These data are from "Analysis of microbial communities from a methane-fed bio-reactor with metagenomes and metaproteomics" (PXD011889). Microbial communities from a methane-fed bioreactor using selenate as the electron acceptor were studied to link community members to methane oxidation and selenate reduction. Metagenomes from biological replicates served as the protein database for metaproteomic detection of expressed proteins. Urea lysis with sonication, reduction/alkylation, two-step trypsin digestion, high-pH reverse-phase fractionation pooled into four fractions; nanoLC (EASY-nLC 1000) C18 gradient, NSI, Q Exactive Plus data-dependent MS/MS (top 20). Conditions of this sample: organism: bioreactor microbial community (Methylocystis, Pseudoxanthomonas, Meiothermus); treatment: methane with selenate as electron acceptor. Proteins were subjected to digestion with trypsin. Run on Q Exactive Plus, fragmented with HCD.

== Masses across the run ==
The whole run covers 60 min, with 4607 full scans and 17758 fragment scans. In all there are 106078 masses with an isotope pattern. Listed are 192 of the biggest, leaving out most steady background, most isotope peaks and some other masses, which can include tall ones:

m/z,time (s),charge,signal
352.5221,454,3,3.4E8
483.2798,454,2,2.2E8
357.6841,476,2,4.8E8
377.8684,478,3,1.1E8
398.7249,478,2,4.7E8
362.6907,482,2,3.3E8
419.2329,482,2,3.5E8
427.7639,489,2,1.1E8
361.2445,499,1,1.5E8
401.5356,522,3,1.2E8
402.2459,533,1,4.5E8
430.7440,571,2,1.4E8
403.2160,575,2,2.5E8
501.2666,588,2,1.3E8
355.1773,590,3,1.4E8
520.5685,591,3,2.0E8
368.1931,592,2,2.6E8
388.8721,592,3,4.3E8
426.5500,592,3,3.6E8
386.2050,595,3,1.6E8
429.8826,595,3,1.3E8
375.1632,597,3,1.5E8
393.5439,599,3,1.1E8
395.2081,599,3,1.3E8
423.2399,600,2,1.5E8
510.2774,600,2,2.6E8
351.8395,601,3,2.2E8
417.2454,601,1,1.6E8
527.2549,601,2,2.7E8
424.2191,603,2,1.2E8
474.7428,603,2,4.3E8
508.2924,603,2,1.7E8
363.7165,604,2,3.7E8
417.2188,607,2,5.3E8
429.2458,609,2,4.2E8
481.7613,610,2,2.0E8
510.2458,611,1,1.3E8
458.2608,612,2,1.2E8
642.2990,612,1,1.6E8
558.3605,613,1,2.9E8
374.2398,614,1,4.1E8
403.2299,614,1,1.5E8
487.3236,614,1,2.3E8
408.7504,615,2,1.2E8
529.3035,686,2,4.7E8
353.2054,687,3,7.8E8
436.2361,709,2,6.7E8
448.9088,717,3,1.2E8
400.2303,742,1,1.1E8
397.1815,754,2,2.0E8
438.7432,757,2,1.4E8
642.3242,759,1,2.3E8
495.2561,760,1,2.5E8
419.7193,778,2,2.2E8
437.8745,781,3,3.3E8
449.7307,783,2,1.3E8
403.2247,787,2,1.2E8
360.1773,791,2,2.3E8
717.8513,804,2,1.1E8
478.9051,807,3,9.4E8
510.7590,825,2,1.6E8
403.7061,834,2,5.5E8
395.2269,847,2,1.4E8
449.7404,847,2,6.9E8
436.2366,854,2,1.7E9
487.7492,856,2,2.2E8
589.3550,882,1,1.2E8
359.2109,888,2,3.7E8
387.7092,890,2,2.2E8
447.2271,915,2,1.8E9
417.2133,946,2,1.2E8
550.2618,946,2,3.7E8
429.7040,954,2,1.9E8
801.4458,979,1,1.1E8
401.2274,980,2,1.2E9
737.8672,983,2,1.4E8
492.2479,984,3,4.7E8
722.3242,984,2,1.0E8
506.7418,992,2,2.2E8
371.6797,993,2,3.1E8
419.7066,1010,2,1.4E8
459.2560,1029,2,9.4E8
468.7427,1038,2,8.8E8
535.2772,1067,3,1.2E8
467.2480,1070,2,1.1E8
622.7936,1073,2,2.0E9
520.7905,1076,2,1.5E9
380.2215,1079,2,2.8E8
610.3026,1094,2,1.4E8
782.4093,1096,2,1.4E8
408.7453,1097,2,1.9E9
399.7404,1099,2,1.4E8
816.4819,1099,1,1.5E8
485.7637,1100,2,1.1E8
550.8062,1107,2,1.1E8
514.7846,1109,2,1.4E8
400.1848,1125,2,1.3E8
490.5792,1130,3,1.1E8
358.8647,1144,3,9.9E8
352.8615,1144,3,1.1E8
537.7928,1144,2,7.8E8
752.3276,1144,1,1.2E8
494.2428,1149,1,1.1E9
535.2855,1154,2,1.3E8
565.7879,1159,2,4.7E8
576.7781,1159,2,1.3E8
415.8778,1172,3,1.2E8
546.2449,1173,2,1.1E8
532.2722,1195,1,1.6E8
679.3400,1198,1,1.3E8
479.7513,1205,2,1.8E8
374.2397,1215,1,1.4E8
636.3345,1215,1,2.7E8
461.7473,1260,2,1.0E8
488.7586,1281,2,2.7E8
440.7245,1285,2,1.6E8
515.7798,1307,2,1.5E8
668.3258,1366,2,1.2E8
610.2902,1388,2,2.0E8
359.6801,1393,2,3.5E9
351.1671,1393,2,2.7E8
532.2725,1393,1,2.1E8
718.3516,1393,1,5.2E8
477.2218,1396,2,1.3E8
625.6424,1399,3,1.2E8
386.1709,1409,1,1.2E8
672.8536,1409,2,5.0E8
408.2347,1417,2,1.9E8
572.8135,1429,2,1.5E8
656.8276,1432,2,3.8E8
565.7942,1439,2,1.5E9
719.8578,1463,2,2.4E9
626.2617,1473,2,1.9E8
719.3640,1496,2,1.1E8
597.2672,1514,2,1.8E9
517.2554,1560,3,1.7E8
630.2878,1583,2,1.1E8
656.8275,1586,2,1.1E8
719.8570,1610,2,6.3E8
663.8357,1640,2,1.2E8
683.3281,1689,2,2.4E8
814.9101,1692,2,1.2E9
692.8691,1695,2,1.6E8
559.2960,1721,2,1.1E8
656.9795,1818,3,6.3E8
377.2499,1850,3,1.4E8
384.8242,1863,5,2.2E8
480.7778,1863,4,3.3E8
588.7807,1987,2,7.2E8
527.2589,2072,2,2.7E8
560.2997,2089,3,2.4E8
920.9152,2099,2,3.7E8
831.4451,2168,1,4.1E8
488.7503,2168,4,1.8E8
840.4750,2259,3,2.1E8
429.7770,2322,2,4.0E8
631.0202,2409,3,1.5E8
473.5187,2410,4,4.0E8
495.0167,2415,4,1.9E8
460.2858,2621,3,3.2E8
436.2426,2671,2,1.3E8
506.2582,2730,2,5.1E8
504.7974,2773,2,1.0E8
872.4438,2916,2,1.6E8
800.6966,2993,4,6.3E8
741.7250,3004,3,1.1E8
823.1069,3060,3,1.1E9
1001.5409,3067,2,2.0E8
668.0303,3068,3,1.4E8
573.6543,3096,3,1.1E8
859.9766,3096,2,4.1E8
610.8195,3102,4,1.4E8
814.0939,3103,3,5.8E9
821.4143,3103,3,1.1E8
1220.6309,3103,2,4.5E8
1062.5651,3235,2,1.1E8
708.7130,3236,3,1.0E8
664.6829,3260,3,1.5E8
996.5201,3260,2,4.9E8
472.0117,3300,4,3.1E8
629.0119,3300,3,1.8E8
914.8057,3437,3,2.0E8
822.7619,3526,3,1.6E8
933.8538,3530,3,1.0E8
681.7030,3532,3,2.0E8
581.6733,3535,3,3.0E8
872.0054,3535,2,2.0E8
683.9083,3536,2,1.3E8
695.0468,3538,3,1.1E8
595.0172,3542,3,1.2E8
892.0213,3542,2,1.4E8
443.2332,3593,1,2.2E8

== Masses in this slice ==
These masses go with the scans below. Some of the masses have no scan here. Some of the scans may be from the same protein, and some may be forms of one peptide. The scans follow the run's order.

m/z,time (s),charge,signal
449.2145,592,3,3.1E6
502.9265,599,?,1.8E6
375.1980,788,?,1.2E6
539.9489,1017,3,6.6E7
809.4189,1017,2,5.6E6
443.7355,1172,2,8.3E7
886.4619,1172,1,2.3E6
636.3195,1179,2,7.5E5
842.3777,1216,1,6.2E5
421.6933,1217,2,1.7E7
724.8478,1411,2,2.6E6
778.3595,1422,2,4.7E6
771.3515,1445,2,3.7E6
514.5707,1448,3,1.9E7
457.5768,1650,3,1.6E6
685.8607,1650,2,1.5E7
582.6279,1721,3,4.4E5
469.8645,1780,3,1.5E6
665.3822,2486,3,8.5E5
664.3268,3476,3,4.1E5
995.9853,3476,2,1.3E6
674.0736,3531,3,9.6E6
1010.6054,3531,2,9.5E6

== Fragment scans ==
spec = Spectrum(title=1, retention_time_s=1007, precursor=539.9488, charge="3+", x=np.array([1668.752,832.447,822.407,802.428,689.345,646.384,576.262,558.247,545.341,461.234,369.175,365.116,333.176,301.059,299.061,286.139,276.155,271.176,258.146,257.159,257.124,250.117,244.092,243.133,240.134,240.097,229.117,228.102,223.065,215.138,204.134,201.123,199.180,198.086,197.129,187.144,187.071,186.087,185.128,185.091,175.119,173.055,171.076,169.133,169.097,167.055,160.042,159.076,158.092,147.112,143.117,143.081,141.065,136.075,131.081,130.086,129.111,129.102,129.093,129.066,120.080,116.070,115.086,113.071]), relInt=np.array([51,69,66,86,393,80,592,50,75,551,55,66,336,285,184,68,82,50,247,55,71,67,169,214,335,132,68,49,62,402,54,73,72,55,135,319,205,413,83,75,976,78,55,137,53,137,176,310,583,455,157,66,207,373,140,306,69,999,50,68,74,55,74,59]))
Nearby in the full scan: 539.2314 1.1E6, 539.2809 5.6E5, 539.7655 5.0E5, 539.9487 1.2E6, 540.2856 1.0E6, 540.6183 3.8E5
Explained peaks:
129.102 y1-H2O
130.086 y1-NH3
147.112 y1
186.087 int(GAG)
215.138 a2
243.133 b2
244.092 int(DGA)
258.146 y2-H2O
276.155 y2
286.139 int(IDG)
333.176 y3
461.234 y5
558.247 y6-H2O
576.262 y6
689.345 y7
802.428 y8
Ranking:
- IEKENTTIIDGAGEK - 99%
From: Chaperonin GroEL (groL, A0ABX6EJM1, Methylocystis rosea)

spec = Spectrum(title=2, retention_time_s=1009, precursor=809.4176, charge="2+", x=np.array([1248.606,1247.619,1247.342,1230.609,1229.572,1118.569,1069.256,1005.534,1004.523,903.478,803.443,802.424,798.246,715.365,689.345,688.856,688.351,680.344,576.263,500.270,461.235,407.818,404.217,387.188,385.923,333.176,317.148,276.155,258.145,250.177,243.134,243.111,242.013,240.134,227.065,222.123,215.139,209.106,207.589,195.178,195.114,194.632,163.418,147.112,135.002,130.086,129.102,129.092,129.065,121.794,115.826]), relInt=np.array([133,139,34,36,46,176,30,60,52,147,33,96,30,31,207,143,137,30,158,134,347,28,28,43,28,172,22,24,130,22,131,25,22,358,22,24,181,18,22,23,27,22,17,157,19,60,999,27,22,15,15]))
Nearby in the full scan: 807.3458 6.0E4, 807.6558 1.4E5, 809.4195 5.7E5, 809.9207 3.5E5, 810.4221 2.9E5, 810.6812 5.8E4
Same neutral mass as scan 1, in a different charge state and at about the same time. Recurring here: that scan's b2, y1, y2, y3, y5, y6, y7 and y8.
Explained peaks:
129.065 int(GA)
129.102 y1-H2O
130.086 y1-NH3
147.112 y1
215.139 a2
243.134 b2
258.145 y2-H2O
276.155 y2
317.148 int(NTT)
333.176 y3
387.188 y4-NH3
404.217 y4
461.235 y5
500.270 b4
576.263 y6
688.351 y13²⁺
688.856 y13²⁺ M+1
689.345 y7
715.365 b6
802.424 y8
903.478 y9
1004.523 y10
1005.534 y10 M+1
1118.569 y11
1247.619 y12
Ranking:
- IEKENTTIIDGAGEK - 99%
From: Chaperonin GroEL (groL, A0ABX6EJM1, Methylocystis rosea)

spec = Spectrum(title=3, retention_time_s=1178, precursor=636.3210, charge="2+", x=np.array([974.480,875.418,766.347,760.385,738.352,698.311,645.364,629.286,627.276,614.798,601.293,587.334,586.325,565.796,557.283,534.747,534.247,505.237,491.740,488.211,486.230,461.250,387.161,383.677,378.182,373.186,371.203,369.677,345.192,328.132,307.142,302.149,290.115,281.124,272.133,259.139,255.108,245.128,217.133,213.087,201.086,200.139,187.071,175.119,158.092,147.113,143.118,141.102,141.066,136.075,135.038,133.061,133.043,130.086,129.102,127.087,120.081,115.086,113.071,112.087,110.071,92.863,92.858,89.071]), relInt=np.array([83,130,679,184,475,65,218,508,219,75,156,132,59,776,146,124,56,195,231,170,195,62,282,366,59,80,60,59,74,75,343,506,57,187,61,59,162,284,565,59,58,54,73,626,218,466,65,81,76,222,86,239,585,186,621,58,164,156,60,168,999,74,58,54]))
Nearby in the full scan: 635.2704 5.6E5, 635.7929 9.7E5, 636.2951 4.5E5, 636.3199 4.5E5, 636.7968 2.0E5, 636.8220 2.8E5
Explained peaks:
112.087 imm R-NH3
158.092 y1-NH3
175.119 y1
259.139 y2-NH3
281.124 b2-NH3
371.203 int(RVD)
461.250 y4
486.230 int(RVDD)
557.283 y10-NH3²⁺
565.796 y10²⁺
627.276 b5
645.364 y6
698.311 b6
760.385 y7
875.418 y8
974.480 y9
Ranking:
- [Delta:H(2)C(2)]-DRVDDALNATR - 80%
- anything else - 20%
From: Chaperonin GroEL (groL, A0ABX6EJM1, Methylocystis rosea), if the peptide is right

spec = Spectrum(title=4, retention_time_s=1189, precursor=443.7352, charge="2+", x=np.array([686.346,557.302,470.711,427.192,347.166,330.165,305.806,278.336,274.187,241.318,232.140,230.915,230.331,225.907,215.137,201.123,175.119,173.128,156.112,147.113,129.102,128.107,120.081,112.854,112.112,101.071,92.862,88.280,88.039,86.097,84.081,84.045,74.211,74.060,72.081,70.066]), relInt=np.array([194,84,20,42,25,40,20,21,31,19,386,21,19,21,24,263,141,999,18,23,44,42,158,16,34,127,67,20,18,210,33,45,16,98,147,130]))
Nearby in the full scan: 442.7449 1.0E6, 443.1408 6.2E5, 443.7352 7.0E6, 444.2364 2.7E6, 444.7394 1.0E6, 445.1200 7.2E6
Explained peaks:
70.066 imm P
72.081 imm V
74.060 a1
84.045 imm E-H2O
86.097 imm L/I
173.128 a2
175.119 y1
201.123 b2
232.140 y2
330.165 b3
347.166 y3
427.192 y4-NH3
557.302 y5
686.346 y6
Ranking:
- TVELPN[Deamidated]GR - 98%
From: a variant or close relative of Outer membrane protein assembly factor BamA (bamA, A0ABX6EGE8, Methylocystis rosea)

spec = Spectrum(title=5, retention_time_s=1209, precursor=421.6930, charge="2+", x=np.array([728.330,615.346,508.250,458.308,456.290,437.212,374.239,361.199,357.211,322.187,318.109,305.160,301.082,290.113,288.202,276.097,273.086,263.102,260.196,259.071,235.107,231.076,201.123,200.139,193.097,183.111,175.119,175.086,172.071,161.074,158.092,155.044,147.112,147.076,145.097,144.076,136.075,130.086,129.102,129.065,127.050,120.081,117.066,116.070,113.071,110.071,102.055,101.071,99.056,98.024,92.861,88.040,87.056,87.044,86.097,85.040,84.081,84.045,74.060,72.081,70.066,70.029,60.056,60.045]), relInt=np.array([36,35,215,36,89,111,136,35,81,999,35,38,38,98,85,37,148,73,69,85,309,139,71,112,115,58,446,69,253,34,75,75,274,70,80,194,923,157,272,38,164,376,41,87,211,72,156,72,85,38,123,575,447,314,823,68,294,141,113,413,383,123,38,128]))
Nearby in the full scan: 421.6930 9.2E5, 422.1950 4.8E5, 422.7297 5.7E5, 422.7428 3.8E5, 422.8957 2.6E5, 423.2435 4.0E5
Explained peaks:
87.056 a1
88.040 imm D
120.081 imm F
136.075 imm Y
144.076 a2
155.044 b2-NH3
158.092 y1-NH3
172.071 b2
175.119 y1
305.160 y2-NH3
318.109 b3-NH3
322.187 y2
437.212 y3
508.250 y4
728.330 y6
Ranking:
- NGYADFR - 99%
From: Outer membrane protein assembly factor BamA (bamA, A0ABX6EGE8, Methylocystis rosea)

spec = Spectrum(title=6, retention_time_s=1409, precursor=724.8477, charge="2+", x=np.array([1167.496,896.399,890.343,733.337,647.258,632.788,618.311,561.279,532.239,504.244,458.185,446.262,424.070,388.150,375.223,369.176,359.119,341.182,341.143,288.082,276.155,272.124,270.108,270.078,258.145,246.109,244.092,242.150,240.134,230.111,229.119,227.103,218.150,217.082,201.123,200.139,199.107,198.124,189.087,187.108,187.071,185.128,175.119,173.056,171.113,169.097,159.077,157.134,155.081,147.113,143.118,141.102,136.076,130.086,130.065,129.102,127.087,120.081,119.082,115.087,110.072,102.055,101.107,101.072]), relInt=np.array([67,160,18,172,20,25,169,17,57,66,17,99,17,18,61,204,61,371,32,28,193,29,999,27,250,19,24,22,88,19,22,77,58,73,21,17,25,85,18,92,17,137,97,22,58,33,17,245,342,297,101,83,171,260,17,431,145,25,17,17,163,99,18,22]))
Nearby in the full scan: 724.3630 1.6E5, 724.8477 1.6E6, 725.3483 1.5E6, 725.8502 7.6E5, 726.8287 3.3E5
Explained peaks:
101.107 imm K
102.055 imm E
129.102 y1-H2O
130.086 y1-NH3
136.076 imm Y
147.113 y1
157.134 a2
185.128 b2
244.092 int(GDA)
258.145 y2-H2O
270.108 int(PGD)
272.124 int(GDV)
276.155 y2
288.082 int(N[Deamidated]GD)
341.143 int(APGD)
359.119 int(N[Deamidated]GDA)
369.176 int(PGDV)
375.223 y3
446.262 y4
532.239 int(PGDVY)
618.311 y6
632.788 y12²⁺
733.337 y7
896.399 y8
Ranking:
- LAPGDVYN[Deamidated]GDAVEK - 99%
From: Outer membrane protein assembly factor BamA (bamA, A0ABX6EGE8, Methylocystis rosea)

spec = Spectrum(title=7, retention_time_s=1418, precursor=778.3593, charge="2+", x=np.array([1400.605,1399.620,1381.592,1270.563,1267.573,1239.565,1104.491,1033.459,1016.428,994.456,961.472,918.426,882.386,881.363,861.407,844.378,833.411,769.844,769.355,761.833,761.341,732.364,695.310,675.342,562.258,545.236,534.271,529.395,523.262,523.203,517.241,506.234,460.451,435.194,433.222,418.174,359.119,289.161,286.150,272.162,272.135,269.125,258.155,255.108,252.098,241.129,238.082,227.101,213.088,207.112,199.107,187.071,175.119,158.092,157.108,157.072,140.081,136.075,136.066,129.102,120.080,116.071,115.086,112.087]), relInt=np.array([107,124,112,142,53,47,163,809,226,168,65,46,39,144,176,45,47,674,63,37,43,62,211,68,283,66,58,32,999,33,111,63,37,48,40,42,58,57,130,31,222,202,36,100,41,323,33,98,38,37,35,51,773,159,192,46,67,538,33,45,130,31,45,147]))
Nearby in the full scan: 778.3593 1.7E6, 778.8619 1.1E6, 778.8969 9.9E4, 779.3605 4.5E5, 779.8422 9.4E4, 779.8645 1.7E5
Explained peaks: -
Ranking: unassigned

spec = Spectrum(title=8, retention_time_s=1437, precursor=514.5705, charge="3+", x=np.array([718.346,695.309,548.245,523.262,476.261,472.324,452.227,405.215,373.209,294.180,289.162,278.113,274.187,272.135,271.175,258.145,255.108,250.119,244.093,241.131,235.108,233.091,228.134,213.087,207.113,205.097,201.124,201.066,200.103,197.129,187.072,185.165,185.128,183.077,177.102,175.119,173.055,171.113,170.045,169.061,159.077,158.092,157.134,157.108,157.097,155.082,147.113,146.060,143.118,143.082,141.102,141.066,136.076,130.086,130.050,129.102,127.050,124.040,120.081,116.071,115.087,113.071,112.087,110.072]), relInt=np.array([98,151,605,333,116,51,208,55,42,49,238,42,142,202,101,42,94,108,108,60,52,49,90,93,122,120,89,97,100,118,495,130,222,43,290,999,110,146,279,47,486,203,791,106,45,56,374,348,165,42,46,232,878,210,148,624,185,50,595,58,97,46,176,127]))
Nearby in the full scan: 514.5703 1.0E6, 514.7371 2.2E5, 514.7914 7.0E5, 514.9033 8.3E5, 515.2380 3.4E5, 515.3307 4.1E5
Explained peaks:
112.087 imm R-NH3
120.081 imm F
136.076 imm Y
157.108 y1-H2O
158.092 y1-NH3
175.119 y1
244.093 int(GEG)
272.135 y2-NH3
289.162 y2
452.227 y3
523.262 y4
548.245 b4
695.309 y6
718.346 b6
Ranking:
- REFDLGEGDAYNR - 50%
- REFDIGEGDAYNR - 50%
Mass alone cannot separate the I and L versions.
From: Outer membrane protein assembly factor BamA (bamA, A0ABX6EGE8, Methylocystis rosea)

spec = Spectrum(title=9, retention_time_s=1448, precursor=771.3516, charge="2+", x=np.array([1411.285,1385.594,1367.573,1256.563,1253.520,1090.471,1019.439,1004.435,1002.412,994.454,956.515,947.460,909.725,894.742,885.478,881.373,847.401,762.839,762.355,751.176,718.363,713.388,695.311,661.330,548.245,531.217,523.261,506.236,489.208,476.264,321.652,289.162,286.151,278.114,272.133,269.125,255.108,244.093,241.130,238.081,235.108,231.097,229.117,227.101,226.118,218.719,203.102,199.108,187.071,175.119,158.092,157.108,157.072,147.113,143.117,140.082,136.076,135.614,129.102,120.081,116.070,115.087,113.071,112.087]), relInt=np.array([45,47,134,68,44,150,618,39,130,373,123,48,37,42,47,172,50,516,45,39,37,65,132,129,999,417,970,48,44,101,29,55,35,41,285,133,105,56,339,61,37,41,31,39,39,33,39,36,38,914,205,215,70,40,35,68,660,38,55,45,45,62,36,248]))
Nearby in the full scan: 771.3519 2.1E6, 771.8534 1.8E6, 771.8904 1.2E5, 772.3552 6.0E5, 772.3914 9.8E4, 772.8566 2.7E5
Explained peaks:
112.087 imm R-NH3
120.081 imm F
136.076 imm Y
157.108 y1-H2O
158.092 y1-NH3
175.119 y1
187.071 int(GE)
229.117 int(DL)
235.108 int(AY)
244.093 int(GEG)
269.125 b2-NH3
272.133 y2-NH3
278.114 int(YN)
286.151 b2
289.162 y2
506.236 y4-NH3
523.261 y4
531.217 b4-NH3
548.245 b4
661.330 b5
695.311 y6
762.355 precursor-H2O²⁺
762.839 precursor-NH3²⁺
847.401 b7
881.373 y8
994.454 y9
1002.412 b9-NH3
1019.439 b9
1090.471 b10
1256.563 y11
1367.573 b12
1385.594 y12
Ranking:
- REFDLGEGDAYNR - 50%
- REFDIGEGDAYNR - 50%
Mass alone cannot separate the I and L versions.
From: Outer membrane protein assembly factor BamA (bamA, A0ABX6EGE8, Methylocystis rosea)

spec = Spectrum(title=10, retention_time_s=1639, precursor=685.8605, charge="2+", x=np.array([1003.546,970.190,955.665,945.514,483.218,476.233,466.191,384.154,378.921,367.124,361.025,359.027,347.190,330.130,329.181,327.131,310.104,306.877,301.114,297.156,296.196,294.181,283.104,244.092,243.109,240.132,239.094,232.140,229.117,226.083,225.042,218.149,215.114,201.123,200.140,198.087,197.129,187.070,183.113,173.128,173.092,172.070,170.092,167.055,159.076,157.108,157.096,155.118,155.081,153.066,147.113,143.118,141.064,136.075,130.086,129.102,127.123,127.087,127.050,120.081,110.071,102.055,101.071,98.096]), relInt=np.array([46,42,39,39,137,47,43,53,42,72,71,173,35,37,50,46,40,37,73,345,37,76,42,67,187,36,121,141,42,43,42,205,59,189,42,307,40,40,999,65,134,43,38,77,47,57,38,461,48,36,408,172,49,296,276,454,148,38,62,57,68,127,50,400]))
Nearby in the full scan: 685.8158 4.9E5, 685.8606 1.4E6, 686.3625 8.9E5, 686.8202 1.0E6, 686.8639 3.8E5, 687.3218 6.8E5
Explained peaks:
98.096 a1
102.055 imm E
129.102 y1-H2O
130.086 y1-NH3
147.113 y1
155.118 a2
157.096 int(GV)
159.076 int(EG-CO)
172.070 int(GN)
183.113 b2
187.070 int(EG)
200.140 y2-H2O
201.123 y2-NH3
218.149 y2
226.083 int(NE-H2O)
229.117 int(VE)
244.092 int(NE)
283.104 int(GNE-H2O)
297.156 b3
301.114 int(GNE)
329.181 y3-H2O
330.130 int(EEA)
347.190 y3
466.191 b5-NH3
476.233 y4
483.218 b5
945.514 y9
Ranking:
- [Delta:H(2)C(2)]-VGNEGVITVEEAK - 90%
From: Chaperonin GroEL (groL, A0ABX6EJM1, Methylocystis rosea)

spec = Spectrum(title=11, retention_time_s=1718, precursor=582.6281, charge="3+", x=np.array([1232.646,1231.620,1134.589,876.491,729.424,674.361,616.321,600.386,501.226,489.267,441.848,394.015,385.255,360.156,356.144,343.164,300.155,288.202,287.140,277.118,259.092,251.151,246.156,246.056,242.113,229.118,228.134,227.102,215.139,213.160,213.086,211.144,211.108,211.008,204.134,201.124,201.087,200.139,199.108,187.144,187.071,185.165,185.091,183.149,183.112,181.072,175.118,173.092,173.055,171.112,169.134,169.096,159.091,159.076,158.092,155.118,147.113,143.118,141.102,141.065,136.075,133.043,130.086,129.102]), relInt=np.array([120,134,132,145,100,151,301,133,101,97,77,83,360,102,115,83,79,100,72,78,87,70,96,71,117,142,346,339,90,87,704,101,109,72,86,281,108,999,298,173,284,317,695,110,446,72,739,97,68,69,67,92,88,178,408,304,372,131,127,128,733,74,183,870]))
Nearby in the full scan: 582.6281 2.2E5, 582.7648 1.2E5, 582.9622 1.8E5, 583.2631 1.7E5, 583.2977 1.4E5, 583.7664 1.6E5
Explained peaks:
158.092 y1-NH3
175.118 y1
200.139 a2
211.108 b2-NH3
228.134 b2
288.202 y2
300.155 int(LDA)
343.164 b3
356.144 int(PEE)
385.255 y3
600.386 y5
616.321 y10²⁺
729.424 y6
876.491 y7
1231.620 y10
Ranking:
- NLDATPEEFESKPLR - 99%
From: EfeO-type cupredoxin-like domain-containing protein (LMG27198_04590, A0A9W6GQZ2, Methylocystis echinoides)

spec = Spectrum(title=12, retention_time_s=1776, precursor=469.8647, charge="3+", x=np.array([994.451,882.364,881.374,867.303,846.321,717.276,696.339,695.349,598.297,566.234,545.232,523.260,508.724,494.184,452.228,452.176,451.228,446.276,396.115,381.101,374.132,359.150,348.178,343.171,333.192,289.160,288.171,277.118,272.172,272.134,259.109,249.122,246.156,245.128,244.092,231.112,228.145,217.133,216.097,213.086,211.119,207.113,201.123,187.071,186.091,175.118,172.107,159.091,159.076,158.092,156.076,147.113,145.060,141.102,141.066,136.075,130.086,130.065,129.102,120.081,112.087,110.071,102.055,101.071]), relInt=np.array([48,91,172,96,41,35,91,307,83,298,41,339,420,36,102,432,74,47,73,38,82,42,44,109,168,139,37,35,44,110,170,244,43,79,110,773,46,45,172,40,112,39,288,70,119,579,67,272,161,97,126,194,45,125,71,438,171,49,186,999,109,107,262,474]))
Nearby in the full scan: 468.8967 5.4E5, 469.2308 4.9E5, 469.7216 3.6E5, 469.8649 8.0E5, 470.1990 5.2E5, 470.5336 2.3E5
Explained peaks:
102.055 a1
112.087 imm R-NH3
120.081 imm F
136.075 imm Y
158.092 y1-NH3
159.076 int(GE-CO)
175.118 y1
187.071 int(GE)
244.092 int(GEG)
249.122 a2
259.109 b2-H2O
272.134 y2-NH3
277.118 b2
289.160 y2
359.150 y6²⁺
374.132 b3-H2O
381.101 int(GEGD[Cation:Na])
452.176 y8²⁺
452.228 y3
508.724 y9²⁺
523.260 y4
566.234 y10²⁺
846.321 y7
867.303 b8-H2O
Ranking:
- EFDLGEGDAYNR and a sodium ion in place of a proton (+21.982 Da), position not fixed by the fragments - 45%
- EFDIGEGDAYNR and a sodium ion in place of a proton (+21.982 Da), position not fixed by the fragments - 45%
Mass alone cannot separate the I and L versions.
From: Outer membrane protein assembly factor BamA (bamA, A0ABX6EGE8, Methylocystis rosea)

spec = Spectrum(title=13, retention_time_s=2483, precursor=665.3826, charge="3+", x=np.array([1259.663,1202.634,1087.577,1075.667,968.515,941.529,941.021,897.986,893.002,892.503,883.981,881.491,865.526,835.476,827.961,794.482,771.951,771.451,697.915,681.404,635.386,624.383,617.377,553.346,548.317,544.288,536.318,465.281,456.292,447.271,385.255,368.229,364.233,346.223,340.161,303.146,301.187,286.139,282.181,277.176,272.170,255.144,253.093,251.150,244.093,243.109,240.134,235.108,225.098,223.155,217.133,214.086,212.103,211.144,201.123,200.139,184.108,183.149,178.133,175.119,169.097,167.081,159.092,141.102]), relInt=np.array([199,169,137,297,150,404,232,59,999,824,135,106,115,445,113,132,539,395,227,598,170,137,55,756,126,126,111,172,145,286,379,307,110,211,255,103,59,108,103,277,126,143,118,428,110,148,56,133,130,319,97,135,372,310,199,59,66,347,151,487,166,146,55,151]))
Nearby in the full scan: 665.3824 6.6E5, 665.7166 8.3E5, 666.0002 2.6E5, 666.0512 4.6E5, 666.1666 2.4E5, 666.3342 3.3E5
Explained peaks:
141.102 int(AP-CO)
169.097 int(AP)
175.119 y1
183.149 a2
184.108 int(PN-CO)
211.144 b2
212.103 int(PN)
240.134 int(APA)
243.109 int(NQ)
277.176 y5²⁺
282.181 int(PLA)
340.161 int(PNQ)
368.229 y3-NH3
385.255 y3
456.292 y4
536.318 y5-NH3
553.346 y5
624.383 y6
681.404 y7
697.915 y13²⁺
771.451 y14²⁺
771.951 y14²⁺ M+1
794.482 y8
835.476 y15²⁺
865.526 y9
883.981 y16-NH3²⁺
892.503 y16²⁺
893.002 y16²⁺ M+1
941.021 y17²⁺
941.529 y17²⁺ M+1
1075.667 y11
Ranking:
- LPNQFYRPLAIGAPAPLR - 99%
From: CoA ester lyase (F7D13_08885, A0ABX6EJL8, Methylocystis rosea)

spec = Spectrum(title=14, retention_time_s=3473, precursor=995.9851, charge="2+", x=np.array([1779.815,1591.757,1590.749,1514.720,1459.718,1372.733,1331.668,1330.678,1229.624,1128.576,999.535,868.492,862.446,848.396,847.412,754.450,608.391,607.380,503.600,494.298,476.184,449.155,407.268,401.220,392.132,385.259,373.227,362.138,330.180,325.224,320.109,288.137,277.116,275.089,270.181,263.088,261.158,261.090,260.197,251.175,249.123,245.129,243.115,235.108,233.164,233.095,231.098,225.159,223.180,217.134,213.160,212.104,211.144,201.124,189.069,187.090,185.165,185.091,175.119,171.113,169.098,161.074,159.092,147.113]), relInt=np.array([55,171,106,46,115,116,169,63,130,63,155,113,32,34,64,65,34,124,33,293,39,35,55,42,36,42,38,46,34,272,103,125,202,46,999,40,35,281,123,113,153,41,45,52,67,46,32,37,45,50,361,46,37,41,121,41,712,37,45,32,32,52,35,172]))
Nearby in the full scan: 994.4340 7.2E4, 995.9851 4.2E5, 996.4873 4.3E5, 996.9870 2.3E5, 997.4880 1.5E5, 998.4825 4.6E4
Explained peaks:
147.113 y1
161.074 int(GM-CO)
185.165 a2
189.069 int(GM)
201.124 int(LS)
213.160 b2
231.098 int(ET)
233.095 int(ME-CO)
233.164 int(FL-CO)
235.108 int(SF)
260.197 y2
261.090 int(ME)
261.158 int(FL)
263.088 int(MM)
270.181 b3
288.137 int(VGM)
320.109 int(GMM)
362.138 int(MET)
373.227 a4
392.132 int(MME)
401.220 b4
407.268 y3
449.155 int(GMME)
476.184 int(TEMN)
494.298 y4
607.380 y5
754.450 y6
868.492 y7
999.535 y8
1128.576 y9
1229.624 y10
1330.678 y11
1459.718 y12
1590.749 y13
1591.757 y13 M+1
Ranking:
- LVGMMETTEMNFLSFLK - 99%
From: Outer membrane protein assembly factor BamA (bamA, A0ABX6EGE8, Methylocystis rosea)

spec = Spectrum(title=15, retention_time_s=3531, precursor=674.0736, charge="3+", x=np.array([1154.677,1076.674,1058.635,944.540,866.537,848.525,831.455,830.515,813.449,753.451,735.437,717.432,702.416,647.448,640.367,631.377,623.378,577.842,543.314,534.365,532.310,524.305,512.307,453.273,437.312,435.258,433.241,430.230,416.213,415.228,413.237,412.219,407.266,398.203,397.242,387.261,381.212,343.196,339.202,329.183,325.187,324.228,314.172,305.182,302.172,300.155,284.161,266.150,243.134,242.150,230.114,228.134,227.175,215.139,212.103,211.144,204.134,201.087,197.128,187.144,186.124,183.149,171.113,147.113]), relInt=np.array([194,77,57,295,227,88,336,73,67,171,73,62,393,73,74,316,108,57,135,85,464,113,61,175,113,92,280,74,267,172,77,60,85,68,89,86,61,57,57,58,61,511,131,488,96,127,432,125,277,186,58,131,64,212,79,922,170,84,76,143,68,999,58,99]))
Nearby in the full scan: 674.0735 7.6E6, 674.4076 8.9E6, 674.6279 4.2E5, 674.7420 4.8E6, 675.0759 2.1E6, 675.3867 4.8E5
Explained peaks:
147.113 y1
171.113 int(AV)
183.149 int(PL-CO)
186.124 y2-H2O
187.144 int(TL-CO)
197.128 int(TL-H2O)
201.087 int(EA)
204.134 y2
211.144 int(PL)
212.103 int(QT-H2O)
215.139 int(TL)
227.175 int(LL)
228.134 int(VQ)
230.114 int(QT)
242.150 int(LQ)
243.134 int(LE)
284.161 b3-H2O
300.155 int(EAV)
302.172 b3
305.182 y3
314.172 int(LEA)
324.228 int(PLL)
329.183 int(VQT)
339.202 int(LQP)
343.196 y7-NH3²⁺
397.242 b4-H2O
413.237 int(LEAV)
415.228 y4-H2O
416.213 y4-NH3
430.230 int(STLQ)
433.241 y4
437.312 int(LLPI)
453.273 int(PILE)
524.305 int(PILEA)
532.310 y5
534.365 int(PLLPI)
543.314 b5
577.842 y11²⁺
623.378 int(PILEAV)
631.377 y6
640.367 b6
647.448 int(PLLPIL)
702.416 y7
735.437 b7-H2O
753.451 b7
813.449 y8-H2O
831.455 y8
848.525 b8-H2O
866.537 b8
944.540 y9
1076.674 b10
1154.677 y11
Ranking:
- LSTLQPLLPILEAVVQTGK - 98%
From: Chaperonin GroEL (groL, A0ABX6EJM1, Methylocystis rosea)

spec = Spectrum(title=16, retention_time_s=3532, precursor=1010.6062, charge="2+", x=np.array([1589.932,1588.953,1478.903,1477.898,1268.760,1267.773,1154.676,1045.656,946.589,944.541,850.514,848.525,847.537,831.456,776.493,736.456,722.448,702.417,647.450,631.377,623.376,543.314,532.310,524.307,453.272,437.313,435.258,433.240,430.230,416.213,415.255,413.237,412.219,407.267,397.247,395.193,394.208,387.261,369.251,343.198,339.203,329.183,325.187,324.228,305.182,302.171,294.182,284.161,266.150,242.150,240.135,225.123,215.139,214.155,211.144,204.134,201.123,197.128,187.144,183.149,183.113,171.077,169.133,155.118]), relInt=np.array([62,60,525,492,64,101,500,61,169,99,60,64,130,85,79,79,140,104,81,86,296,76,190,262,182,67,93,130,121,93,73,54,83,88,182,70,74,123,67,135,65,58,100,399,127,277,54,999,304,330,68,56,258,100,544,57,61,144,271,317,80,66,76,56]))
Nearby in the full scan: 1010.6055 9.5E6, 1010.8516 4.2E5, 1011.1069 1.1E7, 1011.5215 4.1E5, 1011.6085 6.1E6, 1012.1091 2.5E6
Same neutral mass as scan 15, at another charge and at about the same time. Recurring here: scan 15's y3, y4, y5, y6, y7, y8, y9 and y11.
Explained peaks:
183.113 b2-H2O
201.123 b2
204.134 y2
284.161 b3-H2O
302.171 b3
305.182 y3
324.228 int(PLL)
325.187 int(TLQ-H2O)
329.183 int(VQT)
339.203 int(LQP)
343.198 int(TLQ)
387.261 a4
397.247 b4-H2O
413.237 int(LEAV)
415.255 b4
416.213 y4-NH3
430.230 int(STLQ)
433.240 y4
437.313 int(LLPI)
453.272 int(PILE)
524.307 int(PILEA)
532.310 y5
543.314 b5
623.376 int(PILEAV)
631.377 y6
647.450 int(PLLPIL)
702.417 y7
831.456 y8
848.525 b8-H2O
944.541 y9
1154.676 y11
1267.773 y12
1477.898 y14
1478.903 y14 M+1
Ranking:
- LSTLQPLLPILEAVVQTGK - 99%
From: Chaperonin GroEL (groL, A0ABX6EJM1, Methylocystis rosea)

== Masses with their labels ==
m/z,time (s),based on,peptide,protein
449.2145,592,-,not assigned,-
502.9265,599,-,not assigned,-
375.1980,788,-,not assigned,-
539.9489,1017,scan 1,IEKENTTIIDGAGEK,groL
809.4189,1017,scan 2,IEKENTTIIDGAGEK,groL
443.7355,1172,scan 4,TVELPN[Deamidated]GR,a variant or close relative of bamA
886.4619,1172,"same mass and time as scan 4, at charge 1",TVELPN[Deamidated]GR,a variant or close relative of bamA
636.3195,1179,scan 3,[Delta:H(2)C(2)]-DRVDDALNATR (uncertain),"groL, if the peptide is right"
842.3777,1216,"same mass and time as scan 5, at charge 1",NGYADFR,bamA
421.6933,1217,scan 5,NGYADFR,bamA
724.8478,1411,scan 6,LAPGDVYN[Deamidated]GDAVEK,bamA
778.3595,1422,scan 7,not assigned,-
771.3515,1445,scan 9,REFDLGEGDAYNR (I or L uncertain),bamA
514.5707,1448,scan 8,REFDLGEGDAYNR (I or L uncertain),bamA
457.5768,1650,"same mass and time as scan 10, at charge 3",[Delta:H(2)C(2)]-VGNEGVITVEEAK,groL
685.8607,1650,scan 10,[Delta:H(2)C(2)]-VGNEGVITVEEAK,groL
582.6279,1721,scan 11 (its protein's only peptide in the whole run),NLDATPEEFESKPLR,EfeO-type cupredoxin-like domain-containing protein (A0A9W6GQZ2) (rests on one peptide)
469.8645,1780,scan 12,EFDLGEGDAYNR with a sodium ion in place of a proton (+21.982 Da) (unlocalised) (I or L uncertain),bamA
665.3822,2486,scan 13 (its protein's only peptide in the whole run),LPNQFYRPLAIGAPAPLR,CoA ester lyase (A0ABX6EJL8) (rests on one peptide)
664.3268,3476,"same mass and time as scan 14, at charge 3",LVGMMETTEMNFLSFLK,bamA
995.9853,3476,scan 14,LVGMMETTEMNFLSFLK,bamA
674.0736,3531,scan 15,LSTLQPLLPILEAVVQTGK,groL
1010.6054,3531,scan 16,LSTLQPLLPILEAVVQTGK,groL

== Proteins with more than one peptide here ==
- Scans 1, 2, 10, 15 and 16: 3 peptides of Chaperonin GroEL (groL, A0ABX6EJM1, Methylocystis rosea). These scans cover residues 169-181, 227-245 and 325-339 of its 545 residues. Scan 3 may belong here too.
- Scans 4, 5, 6, 8, 9, 12 and 14: 6 peptides of Outer membrane protein assembly factor BamA (bamA, A0ABX6EGE8, Methylocystis rosea) or of its close relatives.